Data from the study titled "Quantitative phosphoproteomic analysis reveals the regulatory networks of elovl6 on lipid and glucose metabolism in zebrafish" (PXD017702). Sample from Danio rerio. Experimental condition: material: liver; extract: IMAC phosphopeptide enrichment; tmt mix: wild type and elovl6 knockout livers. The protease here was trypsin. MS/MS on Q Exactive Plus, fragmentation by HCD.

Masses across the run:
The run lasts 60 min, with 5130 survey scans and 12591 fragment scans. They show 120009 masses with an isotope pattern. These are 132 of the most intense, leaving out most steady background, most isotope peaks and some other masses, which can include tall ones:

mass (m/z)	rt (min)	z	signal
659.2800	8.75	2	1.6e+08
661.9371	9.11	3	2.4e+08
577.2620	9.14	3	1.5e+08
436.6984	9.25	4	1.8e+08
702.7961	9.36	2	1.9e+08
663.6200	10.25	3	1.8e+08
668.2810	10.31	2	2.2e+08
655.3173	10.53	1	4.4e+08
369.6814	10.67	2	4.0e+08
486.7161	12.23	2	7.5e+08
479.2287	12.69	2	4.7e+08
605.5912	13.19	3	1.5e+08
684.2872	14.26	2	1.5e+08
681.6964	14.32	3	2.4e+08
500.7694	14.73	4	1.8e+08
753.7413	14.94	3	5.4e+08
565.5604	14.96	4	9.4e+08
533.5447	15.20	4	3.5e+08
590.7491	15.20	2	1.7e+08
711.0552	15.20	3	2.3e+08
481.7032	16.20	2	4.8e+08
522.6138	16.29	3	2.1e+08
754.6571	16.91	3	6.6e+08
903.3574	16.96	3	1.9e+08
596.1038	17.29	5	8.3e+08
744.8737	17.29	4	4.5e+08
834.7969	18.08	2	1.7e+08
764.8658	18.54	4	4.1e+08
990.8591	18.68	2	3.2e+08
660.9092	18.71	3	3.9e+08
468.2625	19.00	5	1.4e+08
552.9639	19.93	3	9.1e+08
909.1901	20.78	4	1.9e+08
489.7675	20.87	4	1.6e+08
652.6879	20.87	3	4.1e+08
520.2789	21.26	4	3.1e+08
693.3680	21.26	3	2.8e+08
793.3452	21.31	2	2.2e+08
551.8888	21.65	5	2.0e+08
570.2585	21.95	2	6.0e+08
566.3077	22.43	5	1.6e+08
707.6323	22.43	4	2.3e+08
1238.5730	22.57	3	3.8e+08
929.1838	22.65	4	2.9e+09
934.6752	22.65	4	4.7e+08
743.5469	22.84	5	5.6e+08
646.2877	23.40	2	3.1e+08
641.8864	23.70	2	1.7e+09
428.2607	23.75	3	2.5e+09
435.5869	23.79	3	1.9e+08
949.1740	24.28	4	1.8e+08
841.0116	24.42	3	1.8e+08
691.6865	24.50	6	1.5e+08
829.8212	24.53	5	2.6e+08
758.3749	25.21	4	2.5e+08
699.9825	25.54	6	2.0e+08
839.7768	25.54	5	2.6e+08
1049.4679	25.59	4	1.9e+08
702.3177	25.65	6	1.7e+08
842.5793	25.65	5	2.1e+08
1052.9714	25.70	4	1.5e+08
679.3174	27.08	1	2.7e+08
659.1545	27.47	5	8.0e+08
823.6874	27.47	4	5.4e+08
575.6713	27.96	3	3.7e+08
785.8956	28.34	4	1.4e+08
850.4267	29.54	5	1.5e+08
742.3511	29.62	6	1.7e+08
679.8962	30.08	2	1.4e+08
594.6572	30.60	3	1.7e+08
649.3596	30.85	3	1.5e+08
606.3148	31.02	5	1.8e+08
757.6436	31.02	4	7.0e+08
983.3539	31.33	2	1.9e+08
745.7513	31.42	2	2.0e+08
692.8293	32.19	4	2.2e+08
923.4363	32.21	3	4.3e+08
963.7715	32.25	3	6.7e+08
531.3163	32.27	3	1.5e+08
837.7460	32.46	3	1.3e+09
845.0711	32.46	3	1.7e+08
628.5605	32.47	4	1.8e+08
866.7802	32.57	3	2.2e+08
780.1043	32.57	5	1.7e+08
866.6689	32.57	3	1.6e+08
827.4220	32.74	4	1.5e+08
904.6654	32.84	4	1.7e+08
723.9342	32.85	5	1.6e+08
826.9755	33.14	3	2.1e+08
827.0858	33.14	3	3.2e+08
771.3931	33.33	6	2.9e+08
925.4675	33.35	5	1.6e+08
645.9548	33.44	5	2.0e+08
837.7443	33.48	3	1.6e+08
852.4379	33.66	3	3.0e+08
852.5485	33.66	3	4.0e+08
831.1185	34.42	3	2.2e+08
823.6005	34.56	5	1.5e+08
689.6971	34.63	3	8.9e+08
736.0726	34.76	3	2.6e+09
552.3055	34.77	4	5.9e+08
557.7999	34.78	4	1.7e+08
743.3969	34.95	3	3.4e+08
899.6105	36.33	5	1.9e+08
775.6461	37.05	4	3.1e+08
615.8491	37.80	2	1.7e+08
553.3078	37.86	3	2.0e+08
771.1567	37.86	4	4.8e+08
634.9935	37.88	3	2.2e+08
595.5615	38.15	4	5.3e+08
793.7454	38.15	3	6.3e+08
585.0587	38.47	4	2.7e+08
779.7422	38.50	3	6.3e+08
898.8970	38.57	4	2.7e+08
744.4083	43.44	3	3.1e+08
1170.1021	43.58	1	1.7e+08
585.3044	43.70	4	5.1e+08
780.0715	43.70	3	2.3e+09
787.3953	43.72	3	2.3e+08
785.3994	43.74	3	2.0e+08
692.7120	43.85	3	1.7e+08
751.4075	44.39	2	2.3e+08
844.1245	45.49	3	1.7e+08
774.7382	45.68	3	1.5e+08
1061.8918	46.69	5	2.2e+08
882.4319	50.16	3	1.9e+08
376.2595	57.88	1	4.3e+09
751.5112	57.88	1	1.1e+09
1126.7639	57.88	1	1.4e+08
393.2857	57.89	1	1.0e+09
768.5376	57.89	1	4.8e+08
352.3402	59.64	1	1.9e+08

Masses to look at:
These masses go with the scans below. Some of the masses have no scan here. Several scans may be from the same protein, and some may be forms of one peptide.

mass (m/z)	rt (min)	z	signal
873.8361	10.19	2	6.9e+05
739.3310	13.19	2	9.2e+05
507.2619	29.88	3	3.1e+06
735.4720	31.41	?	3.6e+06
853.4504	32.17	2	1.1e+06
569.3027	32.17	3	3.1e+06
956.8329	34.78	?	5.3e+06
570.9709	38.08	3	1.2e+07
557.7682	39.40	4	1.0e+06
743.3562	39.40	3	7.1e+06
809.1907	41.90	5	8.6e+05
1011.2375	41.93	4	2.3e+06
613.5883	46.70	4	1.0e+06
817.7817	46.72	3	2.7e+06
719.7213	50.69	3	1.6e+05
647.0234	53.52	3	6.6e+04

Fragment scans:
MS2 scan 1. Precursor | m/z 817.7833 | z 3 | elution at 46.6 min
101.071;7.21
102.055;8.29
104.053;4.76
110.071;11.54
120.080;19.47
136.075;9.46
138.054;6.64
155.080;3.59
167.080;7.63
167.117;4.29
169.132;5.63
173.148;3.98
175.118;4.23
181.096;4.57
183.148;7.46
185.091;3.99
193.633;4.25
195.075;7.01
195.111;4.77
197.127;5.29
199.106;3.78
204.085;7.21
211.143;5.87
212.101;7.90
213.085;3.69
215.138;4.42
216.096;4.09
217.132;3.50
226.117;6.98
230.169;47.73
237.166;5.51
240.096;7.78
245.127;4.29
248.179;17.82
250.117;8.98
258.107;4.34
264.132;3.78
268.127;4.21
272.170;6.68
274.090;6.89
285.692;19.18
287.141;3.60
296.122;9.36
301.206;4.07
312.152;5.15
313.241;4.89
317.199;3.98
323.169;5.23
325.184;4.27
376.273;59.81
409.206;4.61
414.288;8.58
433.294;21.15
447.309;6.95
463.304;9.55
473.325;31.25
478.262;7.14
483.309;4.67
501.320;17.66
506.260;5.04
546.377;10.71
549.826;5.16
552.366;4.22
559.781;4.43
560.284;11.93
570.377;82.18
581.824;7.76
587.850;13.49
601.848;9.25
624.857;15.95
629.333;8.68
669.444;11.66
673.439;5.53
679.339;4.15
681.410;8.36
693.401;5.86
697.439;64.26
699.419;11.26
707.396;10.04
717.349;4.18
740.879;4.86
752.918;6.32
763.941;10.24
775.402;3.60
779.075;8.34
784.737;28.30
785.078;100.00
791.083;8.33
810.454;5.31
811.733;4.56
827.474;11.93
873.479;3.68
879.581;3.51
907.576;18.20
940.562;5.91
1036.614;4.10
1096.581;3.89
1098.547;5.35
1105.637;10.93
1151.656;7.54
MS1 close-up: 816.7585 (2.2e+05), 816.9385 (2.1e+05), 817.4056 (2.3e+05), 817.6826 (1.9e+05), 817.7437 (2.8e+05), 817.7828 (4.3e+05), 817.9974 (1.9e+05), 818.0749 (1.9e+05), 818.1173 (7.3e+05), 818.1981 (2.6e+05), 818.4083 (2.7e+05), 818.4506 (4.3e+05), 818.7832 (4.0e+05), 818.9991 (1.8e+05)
Suggested sequence: [+229.1629]-ALSPVPLES[+79.9663]PPNIQEPPK[+229.1629]
Estimated confidence: very high, 99%
Close rivals: none
Peak assignments:
- y1, 376.27
- y2, 473.33
- y2++, 237.17
- y3, 570.38
- y3++, 285.69
- y4, 699.42
- y5, 827.47
- y6, 940.56
- y8, 1151.66
- y9++, 624.86
- b1, 301.21
- b2, 414.29
- b3, 501.32
- b5, 697.44
- b7, 907.58
- b8, 1036.61
- y3-H2O, 552.37
- y4-H2O, 681.41
- y5-NH3, 810.45
- b3-H2O, 483.31
- b9-H3PO4, 1105.64
- a5, 669.44
- a7, 879.58
- int PNI, 325.18
- int PPNIQE, 679.34
- immonium Q, 101.07
- immonium E, 102.06
- cleaved tag, 230.17

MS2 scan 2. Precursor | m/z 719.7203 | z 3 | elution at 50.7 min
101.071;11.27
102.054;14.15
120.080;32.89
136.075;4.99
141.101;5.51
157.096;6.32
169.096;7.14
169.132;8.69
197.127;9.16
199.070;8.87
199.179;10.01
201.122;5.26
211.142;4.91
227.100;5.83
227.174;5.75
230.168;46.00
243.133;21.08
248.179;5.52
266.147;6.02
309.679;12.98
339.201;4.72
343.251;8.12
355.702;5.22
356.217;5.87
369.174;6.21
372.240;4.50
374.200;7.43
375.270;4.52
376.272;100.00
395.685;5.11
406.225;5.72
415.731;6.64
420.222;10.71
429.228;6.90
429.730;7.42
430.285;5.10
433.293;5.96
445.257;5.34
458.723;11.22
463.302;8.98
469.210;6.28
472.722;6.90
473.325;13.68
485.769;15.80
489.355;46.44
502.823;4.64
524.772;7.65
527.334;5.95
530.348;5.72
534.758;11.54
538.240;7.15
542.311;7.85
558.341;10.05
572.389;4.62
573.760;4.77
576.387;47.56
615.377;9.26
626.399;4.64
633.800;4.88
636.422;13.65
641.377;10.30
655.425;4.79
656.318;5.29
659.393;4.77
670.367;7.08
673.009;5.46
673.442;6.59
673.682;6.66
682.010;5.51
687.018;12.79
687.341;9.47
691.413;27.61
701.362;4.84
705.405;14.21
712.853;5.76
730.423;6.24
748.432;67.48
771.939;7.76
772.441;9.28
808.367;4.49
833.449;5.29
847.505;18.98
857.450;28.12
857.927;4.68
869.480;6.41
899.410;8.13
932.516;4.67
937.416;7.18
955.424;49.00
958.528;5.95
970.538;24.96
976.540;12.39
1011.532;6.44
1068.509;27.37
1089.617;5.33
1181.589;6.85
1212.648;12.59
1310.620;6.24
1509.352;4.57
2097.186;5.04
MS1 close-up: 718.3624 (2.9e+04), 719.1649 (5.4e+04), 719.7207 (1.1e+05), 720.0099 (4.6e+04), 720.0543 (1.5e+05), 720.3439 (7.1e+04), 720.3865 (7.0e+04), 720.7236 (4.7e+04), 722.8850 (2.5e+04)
Suggested sequence: [+229.1629]-AALS[+79.9663]SSELLEVGDSLK[+229.1629]
Estimated confidence: moderate, 65%
Close rivals: [+229.1629]-AALSS[+79.9663]SELLEVGDSLK[+229.1629] (very low, 20%); [+229.1629]-AALSSS[+79.9663]ELLEVGDSLK[+229.1629] (very low, 10%)
Peak assignments (first sequence):
- y1, 376.27
- y2, 489.36
- y3, 576.39
- y4, 691.41
- y5, 748.43
- y6, 847.51
- y7, 976.54
- y8, 1089.62
- b2, 372.24
- b7, 955.42
- b8, 1068.51
- b9, 1181.59
- y5-H2O, 730.42
- y7-H2O, 958.53
- b5-H3PO4, 641.38
- b6-H2O, 808.37
- b7-H3PO4, 857.45
- b7-H2O, 937.42
- b8-H3PO4, 970.54
- b10-H3PO4, 1212.65
- int VG, 157.10
- int LL-CO, 199.18
- int SL, 201.12
- int LL, 227.17
- int EL, 243.13
- int ELL, 356.22
- immonium E, 102.05
- cleaved tag, 230.17

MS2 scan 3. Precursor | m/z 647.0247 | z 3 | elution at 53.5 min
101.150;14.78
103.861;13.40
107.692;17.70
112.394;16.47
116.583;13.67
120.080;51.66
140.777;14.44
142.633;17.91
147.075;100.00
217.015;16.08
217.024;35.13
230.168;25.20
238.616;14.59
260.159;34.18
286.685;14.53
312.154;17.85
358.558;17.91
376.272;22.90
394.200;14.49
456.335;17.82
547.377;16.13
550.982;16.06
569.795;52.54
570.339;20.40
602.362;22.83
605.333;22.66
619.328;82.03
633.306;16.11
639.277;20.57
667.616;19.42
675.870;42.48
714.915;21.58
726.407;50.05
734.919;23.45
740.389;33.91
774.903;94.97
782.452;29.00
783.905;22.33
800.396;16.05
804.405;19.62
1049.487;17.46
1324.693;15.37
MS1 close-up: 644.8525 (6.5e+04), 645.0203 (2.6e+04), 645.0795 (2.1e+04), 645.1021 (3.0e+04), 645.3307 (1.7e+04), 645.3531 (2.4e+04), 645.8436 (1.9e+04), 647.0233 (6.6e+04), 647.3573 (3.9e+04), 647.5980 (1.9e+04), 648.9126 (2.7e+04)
Suggested sequence: [+229.1629]-SS[+79.9663]K[+229.1629]PEAVIESLLQ
Estimated confidence: low, 50%
Close rivals: [+229.1629]-S[+79.9663]SK[+229.1629]PEAVIESLLQ (very low, 25%); other (very low, 25%)
Peak assignments (first sequence):
- y1, 147.08
- y2, 260.16
- b6++, 569.80
- b7++, 619.33
- b8++, 675.87
- b9++, 740.39
- b10++, 783.91
- b7-H3PO4++, 570.34
- b10-H3PO4++, 734.92
- b10-H2O++, 774.90
- cleaved tag, 230.17

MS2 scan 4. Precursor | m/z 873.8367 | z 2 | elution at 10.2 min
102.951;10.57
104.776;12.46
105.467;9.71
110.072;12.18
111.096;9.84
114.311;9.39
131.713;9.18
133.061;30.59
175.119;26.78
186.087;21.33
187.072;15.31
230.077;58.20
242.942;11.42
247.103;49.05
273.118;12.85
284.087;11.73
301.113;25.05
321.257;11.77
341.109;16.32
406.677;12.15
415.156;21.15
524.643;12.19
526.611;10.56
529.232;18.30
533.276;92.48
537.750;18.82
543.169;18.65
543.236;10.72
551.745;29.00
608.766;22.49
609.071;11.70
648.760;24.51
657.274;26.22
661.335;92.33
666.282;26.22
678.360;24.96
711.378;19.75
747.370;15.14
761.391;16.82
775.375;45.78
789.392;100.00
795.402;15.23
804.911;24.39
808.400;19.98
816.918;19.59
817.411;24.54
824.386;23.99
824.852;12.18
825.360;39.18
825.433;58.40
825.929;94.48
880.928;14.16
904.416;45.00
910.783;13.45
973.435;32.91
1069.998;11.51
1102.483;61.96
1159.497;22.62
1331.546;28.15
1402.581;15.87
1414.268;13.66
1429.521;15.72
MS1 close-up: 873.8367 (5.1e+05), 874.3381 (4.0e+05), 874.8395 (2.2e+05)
Suggested sequence: unidentified

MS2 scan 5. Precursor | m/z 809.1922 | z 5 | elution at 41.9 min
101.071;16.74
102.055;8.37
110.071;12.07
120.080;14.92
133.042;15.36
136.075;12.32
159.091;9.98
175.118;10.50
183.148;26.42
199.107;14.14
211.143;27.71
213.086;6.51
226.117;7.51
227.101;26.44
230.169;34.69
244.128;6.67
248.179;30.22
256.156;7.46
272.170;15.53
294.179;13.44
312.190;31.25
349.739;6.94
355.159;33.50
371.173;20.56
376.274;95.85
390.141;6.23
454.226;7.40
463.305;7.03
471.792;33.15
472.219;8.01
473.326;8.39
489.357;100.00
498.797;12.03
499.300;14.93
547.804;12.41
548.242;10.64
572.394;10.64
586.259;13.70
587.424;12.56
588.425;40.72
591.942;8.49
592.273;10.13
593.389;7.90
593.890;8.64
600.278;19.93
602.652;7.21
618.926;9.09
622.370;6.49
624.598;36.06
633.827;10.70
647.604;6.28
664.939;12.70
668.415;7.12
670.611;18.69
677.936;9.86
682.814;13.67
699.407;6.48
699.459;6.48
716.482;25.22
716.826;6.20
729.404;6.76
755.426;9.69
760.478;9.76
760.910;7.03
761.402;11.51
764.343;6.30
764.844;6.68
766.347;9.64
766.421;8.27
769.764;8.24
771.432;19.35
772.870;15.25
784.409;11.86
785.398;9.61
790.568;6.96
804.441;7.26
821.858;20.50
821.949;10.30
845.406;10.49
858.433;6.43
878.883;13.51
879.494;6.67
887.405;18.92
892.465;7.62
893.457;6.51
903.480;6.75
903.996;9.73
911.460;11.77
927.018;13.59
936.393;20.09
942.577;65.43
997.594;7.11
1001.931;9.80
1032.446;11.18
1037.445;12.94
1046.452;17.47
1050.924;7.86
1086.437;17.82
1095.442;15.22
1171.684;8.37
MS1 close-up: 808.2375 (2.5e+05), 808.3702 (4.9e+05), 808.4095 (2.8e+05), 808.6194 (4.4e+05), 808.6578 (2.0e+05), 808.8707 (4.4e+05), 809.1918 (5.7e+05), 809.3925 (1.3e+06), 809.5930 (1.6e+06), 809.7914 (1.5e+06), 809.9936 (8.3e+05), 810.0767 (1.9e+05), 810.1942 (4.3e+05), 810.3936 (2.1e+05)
Suggested sequence: [+229.1629]-GIHNFRAS[+79.9663]GDYDNDC[+57.0215]SAPLTPLC[+57.0215]TQPEQVIK[+229.1629]
Estimated confidence: very high, 99%
Close rivals: none
Peak assignments:
- y1, 376.27
- y2, 489.36
- y3, 588.43
- y4, 716.48
- y6, 942.58
- y6++, 471.79
- y8, 1171.68
- y11++, 771.43
- y12++, 821.95
- y14++, 927.02
- b10++, 682.81
- b11++, 764.34
- b12++, 821.86
- b12+++, 548.24
- b13++, 878.88
- b13+++, 586.26
- b14++, 936.39
- b14+++, 624.60
- b15+++, 677.94
- b17++, 1095.44
- y4-NH3, 699.46
- b8-H3PO4++, 547.80
- b10-H3PO4++, 633.83
- b12-H3PO4++, 772.87
- b14-H3PO4++, 887.41
- b16-H2O++, 1050.92
- b17-H3PO4++, 1046.45
- b17-H2O++, 1086.44
- int PL-CO, 183.15
- int TP, 199.11
- int PL, 211.14
- int QP, 226.12
- int PE, 227.10
- int PLT-H2O, 294.18
- int PLT, 312.19
- int QPE, 355.16
- int PLC[+57.0215], 371.17
- int C[+57.0215]TQ, 390.14
- int PEQV, 454.23
- int TPLC[+57.0215], 472.22
- int PLC[+57.0215]TQ, 600.28
- immonium Q, 101.07
- immonium E, 102.06
- immonium H, 110.07
- immonium F, 120.08
- immonium C(cam), 133.04
- immonium Y, 136.08
- cleaved tag, 230.17
- b11++ iso1, 764.84

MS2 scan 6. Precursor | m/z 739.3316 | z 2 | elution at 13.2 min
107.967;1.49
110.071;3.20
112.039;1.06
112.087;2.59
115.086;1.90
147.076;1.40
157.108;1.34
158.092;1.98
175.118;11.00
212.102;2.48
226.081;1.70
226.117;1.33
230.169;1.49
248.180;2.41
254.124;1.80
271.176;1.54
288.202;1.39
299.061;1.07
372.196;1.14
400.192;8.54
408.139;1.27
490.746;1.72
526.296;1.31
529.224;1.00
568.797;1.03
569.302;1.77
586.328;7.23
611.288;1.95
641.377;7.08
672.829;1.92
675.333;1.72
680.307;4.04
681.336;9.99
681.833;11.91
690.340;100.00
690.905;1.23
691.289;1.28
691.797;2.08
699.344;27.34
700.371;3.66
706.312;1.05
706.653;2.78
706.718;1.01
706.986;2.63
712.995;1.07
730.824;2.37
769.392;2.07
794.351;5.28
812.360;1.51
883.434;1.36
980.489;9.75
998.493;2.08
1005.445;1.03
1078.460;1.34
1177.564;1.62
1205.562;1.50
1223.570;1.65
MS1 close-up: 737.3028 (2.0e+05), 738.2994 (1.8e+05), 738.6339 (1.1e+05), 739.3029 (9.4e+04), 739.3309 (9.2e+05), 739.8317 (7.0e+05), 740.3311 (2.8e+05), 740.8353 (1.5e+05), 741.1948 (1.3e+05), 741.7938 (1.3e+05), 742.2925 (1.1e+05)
Suggested sequence: [+42.0106]-SNRPNS[+79.9663]NPGGSLR
Estimated confidence: very high, 99%
Close rivals: none
Peak assignments:
- y1, 175.12
- y2, 288.20
- y6, 586.33
- y7, 700.37
- y10, 1078.46
- b3, 400.19
- b5, 611.29
- y1-H2O, 157.11
- y1-NH3, 158.09
- y2-NH3, 271.18
- y6-NH3, 569.30
- y8-H3PO4, 769.39
- y9-H3PO4, 883.43
- y10-H3PO4, 980.49
- y10-H3PO4++, 490.75
- y11-H3PO4++, 568.80
- b2-H2O, 226.08
- b6-H3PO4, 680.31
- b7-H3PO4, 794.35
- b10-H3PO4, 1005.45
- b12-H3PO4, 1205.56
- a3, 372.20
- p-H3PO4++, 690.34
- int PN, 212.10
- immonium R-NH3, 112.09

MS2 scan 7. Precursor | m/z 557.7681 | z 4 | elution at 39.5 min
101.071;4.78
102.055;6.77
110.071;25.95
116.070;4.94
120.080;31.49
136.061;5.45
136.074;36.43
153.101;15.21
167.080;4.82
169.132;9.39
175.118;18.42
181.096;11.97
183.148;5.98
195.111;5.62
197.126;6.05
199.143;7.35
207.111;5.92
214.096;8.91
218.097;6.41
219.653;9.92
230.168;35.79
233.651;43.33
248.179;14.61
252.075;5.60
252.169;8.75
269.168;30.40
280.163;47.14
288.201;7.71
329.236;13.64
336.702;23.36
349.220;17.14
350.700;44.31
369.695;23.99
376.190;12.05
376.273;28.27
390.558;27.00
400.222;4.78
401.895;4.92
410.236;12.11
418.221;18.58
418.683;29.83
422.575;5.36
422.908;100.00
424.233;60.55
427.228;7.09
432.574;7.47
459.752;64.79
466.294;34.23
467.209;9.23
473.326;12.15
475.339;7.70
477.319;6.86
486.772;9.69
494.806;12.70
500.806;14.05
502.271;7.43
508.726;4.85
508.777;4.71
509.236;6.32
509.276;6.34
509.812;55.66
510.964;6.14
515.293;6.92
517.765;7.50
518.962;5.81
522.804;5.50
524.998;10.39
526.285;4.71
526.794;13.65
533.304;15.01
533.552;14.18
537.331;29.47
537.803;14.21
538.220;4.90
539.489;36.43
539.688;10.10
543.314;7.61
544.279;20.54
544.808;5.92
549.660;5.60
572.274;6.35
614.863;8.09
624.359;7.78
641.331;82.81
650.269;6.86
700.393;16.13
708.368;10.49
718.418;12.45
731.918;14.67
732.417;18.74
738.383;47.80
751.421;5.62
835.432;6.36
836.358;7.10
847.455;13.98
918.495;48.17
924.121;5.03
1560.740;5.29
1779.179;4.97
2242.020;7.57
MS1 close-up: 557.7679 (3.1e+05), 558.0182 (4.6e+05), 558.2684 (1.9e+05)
Suggested sequence: [+229.1629]-VHAYFAPVT[+79.9663]PPPS[+79.9663]VGGSR
Estimated confidence: very high, 98%
Close rivals: none
Peak assignments:
- y1, 175.12
- y4, 376.19
- y8, 836.36
- y8++, 418.68
- y9++, 467.21
- b1, 329.24
- b2, 466.29
- b2++, 233.65
- b3, 537.33
- b3++, 269.17
- b4, 700.39
- b4++, 350.70
- b5, 847.46
- b5++, 424.23
- b6, 918.50
- b6++, 459.75
- y6-H3PO4, 544.28
- y7-H3PO4, 641.33
- y8-H3PO4, 738.38
- y8-H3PO4++, 369.70
- y9-H3PO4, 835.43
- y9-H3PO4++, 418.22
- y10-H3PO4++, 508.73
- int PV-CO, 169.13
- int PP, 195.11
- int PV, 197.13
- immonium H, 110.07
- immonium F, 120.08
- immonium Y, 136.07
- cleaved tag, 230.17

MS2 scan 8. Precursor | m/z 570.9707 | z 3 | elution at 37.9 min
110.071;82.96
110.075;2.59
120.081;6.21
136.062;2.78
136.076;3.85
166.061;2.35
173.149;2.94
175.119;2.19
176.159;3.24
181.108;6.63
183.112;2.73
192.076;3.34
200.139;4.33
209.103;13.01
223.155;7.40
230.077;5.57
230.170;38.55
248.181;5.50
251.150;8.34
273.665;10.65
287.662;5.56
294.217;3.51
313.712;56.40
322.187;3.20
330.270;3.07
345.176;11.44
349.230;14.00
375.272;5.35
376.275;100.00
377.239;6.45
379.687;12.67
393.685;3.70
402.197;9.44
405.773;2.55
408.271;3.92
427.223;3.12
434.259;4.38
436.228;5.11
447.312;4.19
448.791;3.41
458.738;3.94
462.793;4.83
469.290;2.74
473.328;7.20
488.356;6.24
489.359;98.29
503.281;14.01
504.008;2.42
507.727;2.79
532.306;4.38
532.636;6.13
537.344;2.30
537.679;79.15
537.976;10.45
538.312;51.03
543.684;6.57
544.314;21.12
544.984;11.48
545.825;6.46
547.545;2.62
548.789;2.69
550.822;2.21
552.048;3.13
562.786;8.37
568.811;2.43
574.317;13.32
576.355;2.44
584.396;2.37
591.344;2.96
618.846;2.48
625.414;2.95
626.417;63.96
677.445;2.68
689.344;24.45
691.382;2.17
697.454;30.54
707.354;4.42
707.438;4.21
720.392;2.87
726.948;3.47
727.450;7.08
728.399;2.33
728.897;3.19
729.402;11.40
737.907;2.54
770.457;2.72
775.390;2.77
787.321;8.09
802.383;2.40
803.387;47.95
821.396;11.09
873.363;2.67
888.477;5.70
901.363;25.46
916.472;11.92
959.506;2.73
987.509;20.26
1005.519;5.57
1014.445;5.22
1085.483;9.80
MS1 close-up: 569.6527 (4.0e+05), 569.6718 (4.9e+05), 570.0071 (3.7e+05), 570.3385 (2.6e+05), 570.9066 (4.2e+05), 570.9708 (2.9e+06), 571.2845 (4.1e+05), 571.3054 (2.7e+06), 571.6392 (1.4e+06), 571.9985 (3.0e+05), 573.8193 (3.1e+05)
Suggested sequence: [+229.1629]-FGS[+79.9663]ADNIAHLK[+229.1629]
Estimated confidence: very high, 99%
Close rivals: none
Peak assignments:
- y1, 376.28
- y2, 489.36
- y3, 626.42
- y3++, 313.71
- y4, 697.45
- y4++, 349.23
- y5++, 405.77
- y6++, 462.79
- b1, 377.24
- b2, 434.26
- b5, 787.32
- b6, 901.36
- b7, 1014.45
- b8, 1085.48
- y10-H3PO4++, 618.85
- b3-H3PO4, 503.28
- b4-H3PO4, 574.32
- b5-H3PO4, 689.34
- b6-H3PO4, 803.39
- b7-H3PO4, 916.47
- b8-H3PO4, 987.51
- b9-H3PO4++, 562.79
- a6, 873.36
- p-H3PO4+++, 538.31
- int AH-CO, 181.11
- int AH, 209.10
- int HL-CO, 223.16
- int DN, 230.08
- int HL, 251.15
- int IAH, 322.19
- int NIAH, 436.23
- immonium H, 110.07
- immonium F, 120.08
- cleaved tag, 230.17

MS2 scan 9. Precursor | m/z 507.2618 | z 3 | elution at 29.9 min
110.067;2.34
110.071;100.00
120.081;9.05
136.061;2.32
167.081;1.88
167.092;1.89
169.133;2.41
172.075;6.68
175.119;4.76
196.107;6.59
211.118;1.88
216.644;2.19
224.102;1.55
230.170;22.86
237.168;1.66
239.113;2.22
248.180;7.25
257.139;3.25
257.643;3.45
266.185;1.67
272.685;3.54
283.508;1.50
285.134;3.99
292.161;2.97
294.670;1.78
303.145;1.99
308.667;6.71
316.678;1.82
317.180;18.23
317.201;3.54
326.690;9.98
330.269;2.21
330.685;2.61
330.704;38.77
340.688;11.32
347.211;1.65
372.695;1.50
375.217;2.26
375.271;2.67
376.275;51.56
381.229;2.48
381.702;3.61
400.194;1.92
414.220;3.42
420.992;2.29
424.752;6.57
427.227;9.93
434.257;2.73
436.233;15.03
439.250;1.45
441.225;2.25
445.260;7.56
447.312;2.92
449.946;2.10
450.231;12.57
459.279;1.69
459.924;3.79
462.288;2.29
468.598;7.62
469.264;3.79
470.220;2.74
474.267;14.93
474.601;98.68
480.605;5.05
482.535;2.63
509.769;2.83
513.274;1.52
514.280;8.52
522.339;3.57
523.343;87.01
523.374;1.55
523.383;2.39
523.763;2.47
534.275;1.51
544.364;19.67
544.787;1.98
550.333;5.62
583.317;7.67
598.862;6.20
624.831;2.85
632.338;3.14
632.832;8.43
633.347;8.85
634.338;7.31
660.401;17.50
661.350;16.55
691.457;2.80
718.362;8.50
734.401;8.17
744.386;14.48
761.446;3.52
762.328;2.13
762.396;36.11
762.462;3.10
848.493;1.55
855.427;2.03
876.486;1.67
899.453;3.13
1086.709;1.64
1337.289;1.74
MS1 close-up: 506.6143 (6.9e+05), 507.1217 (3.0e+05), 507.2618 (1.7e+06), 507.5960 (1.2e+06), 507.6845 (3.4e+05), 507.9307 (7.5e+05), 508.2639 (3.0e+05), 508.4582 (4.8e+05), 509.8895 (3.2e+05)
Suggested sequence: [+229.1629]-SQS[+79.9663]FTHFK[+229.1629]
Estimated confidence: very high, 98%
Close rivals: none
Peak assignments:
- y1, 376.28
- y2, 523.34
- y3, 660.40
- y3++, 330.70
- y4, 761.45
- y4++, 381.23
- b1, 317.20
- b2, 445.26
- b3-H3PO4, 514.28
- b4-H3PO4, 661.35
- b5-H3PO4, 762.40
- b6-H3PO4, 899.45
- b6-H3PO4++, 450.23
- b7-H3PO4++, 523.76
- p-H3PO4+++, 474.60
- int TH-CO, 211.12
- int TH, 239.11
- int HF-CO, 257.14
- int HF, 285.13
- immonium H, 110.07
- immonium F, 120.08
- cleaved tag, 230.17

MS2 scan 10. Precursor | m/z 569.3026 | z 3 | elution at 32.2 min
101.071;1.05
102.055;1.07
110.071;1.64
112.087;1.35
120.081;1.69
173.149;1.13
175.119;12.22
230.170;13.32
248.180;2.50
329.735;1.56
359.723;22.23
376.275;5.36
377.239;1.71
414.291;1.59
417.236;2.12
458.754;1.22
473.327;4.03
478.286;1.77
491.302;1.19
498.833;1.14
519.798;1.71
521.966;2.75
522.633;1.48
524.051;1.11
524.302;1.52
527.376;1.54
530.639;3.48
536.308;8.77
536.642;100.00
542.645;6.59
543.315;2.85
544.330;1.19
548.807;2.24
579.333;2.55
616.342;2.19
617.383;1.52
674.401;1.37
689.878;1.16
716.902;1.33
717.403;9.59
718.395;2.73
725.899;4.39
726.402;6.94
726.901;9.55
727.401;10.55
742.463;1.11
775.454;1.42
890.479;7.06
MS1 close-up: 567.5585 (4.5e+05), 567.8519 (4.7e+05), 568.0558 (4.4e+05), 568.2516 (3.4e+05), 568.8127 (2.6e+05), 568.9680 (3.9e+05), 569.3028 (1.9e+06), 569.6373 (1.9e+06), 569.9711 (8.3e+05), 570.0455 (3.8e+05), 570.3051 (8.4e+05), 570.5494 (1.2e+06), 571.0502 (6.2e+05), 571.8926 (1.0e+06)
Suggested sequence: [+229.1629]-FTTLT[+79.9663]DAK[+229.1629]DR
Estimated confidence: high, 90%
Close rivals: [+229.1629]-FTT[+79.9663]LTDAK[+229.1629]DR (very low, 5%)
Peak assignments (first sequence):
- y1, 175.12
- y4++, 359.72
- y5++, 417.24
- b1, 377.24
- b2, 478.29
- b3, 579.33
- y6-H3PO4++, 458.75
- y9-H3PO4++, 616.34
- b4-H2O, 674.40
- b5-H3PO4, 775.45
- b6-H3PO4, 890.48
- b9-H3PO4++, 717.40
- p-H3PO4+++, 536.64
- int DAK[+229.1629], 544.33
- immonium R-NH3, 112.09
- immonium F, 120.08
- cleaved tag, 230.17

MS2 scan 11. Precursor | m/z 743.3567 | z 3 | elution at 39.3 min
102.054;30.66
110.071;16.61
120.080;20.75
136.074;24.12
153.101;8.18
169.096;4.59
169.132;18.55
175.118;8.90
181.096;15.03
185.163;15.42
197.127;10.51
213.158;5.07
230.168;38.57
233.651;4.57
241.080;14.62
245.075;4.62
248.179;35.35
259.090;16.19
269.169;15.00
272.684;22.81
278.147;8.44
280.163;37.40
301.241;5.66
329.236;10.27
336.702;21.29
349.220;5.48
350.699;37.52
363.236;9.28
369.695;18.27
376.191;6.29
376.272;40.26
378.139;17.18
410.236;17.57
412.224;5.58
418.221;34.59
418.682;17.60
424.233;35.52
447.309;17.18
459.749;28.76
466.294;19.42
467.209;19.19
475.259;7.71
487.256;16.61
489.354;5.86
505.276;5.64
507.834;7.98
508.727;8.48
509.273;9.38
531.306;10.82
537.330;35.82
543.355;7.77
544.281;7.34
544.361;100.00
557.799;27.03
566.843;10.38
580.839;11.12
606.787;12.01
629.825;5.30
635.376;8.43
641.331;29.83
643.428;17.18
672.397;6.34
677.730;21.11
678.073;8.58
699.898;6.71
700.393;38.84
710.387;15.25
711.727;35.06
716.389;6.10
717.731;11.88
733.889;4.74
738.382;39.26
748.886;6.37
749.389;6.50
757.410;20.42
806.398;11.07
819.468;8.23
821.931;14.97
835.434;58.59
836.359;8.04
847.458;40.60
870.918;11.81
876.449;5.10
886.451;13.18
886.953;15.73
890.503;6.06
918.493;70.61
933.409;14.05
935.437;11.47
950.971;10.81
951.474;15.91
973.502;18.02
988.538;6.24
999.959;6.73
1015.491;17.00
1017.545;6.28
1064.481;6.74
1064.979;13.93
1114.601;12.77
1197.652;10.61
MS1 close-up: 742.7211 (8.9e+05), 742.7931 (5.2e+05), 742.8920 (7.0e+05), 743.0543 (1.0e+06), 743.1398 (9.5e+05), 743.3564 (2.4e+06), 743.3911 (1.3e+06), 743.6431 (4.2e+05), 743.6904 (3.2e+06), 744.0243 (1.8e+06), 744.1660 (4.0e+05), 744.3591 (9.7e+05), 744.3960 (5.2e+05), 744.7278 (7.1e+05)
The same neutral mass as scan 7, at another charge and at about the same time. The peaks in common include that scan's b5++, b6, b6++, y1, y4, y8, y8++ and y9++.
Suggested sequence: [+229.1629]-VHAYFAPVT[+79.9663]PPPS[+79.9663]VGGSR
Estimated confidence: very high, 99%
Close rivals: none
Peak assignments:
- y1, 175.12
- y4, 376.19
- y5, 475.26
- y8, 836.36
- y8++, 418.68
- y9, 933.41
- y9++, 467.21
- b1, 329.24
- b2, 466.29
- b2++, 233.65
- b3, 537.33
- b3++, 269.17
- b4, 700.39
- b4++, 350.70
- b5, 847.46
- b5++, 424.23
- b6, 918.49
- b6++, 459.75
- y6-H3PO4, 544.28
- y7-H3PO4, 641.33
- y8-H3PO4, 738.38
- y8-H3PO4++, 369.70
- y9-H3PO4, 835.43
- y9-H3PO4++, 418.22
- y10-H3PO4++, 508.73
- y12-H3PO4++, 606.79
- b9-H3PO4, 1197.65
- a1, 301.24
- a4, 672.40
- a5, 819.47
- a6, 890.50
- int AP, 169.10
- int PV-CO, 169.13
- int PV, 197.13
- int PVT[+79.9663], 378.14
- immonium H, 110.07
- immonium F, 120.08
- immonium Y, 136.07
- cleaved tag, 230.17

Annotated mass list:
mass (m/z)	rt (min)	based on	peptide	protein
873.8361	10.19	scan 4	unassigned	-
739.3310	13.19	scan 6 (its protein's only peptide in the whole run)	[+42.0106]-SNRPNS[+79.9663]NPGGSLR	trip12 (rests on one peptide)
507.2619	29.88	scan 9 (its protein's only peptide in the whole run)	[+229.1629]-SQS[+79.9663]FTHFK[+229.1629]	ccser2a (rests on one peptide)
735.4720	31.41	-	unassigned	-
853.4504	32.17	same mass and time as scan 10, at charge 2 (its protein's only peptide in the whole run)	[+229.1629]-FTTLT[+79.9663]DAK[+229.1629]DR (site uncertain)	uox (rests on one peptide)
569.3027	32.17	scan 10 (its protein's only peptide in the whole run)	[+229.1629]-FTTLT[+79.9663]DAK[+229.1629]DR (site uncertain)	uox (rests on one peptide)
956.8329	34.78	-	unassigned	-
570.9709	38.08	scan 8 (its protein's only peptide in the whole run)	[+229.1629]-FGS[+79.9663]ADNIAHLK[+229.1629]	tmcc3 (rests on one peptide)
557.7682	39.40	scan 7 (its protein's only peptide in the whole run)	[+229.1629]-VHAYFAPVT[+79.9663]PPPS[+79.9663]VGGSR	fbxl20 (rests on one peptide)
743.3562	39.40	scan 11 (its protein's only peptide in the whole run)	[+229.1629]-VHAYFAPVT[+79.9663]PPPS[+79.9663]VGGSR	fbxl20 (rests on one peptide)
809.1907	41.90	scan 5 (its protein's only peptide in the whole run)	[+229.1629]-GIHNFRAS[+79.9663]GDYDNDC[+57.0215]SAPLTPLC[+57.0215]TQPEQVIK[+229.1629]	wdr48a (rests on one peptide)
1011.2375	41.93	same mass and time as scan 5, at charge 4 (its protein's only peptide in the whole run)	[+229.1629]-GIHNFRAS[+79.9663]GDYDNDC[+57.0215]SAPLTPLC[+57.0215]TQPEQVIK[+229.1629]	wdr48a (rests on one peptide)
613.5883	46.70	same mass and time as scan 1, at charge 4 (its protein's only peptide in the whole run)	[+229.1629]-ALSPVPLES[+79.9663]PPNIQEPPK[+229.1629]	g3bp2a (rests on one peptide)
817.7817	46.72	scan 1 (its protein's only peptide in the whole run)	[+229.1629]-ALSPVPLES[+79.9663]PPNIQEPPK[+229.1629]	g3bp2a (rests on one peptide)
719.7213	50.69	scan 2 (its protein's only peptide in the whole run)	[+229.1629]-AALS[+79.9663]SSELLEVGDSLK[+229.1629] (site uncertain)	ankib1b (rests on one peptide)
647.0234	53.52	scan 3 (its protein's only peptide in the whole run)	[+229.1629]-SS[+79.9663]K[+229.1629]PEAVIESLLQ (only a guess)	kif3a, if the peptide is right (rests on one peptide)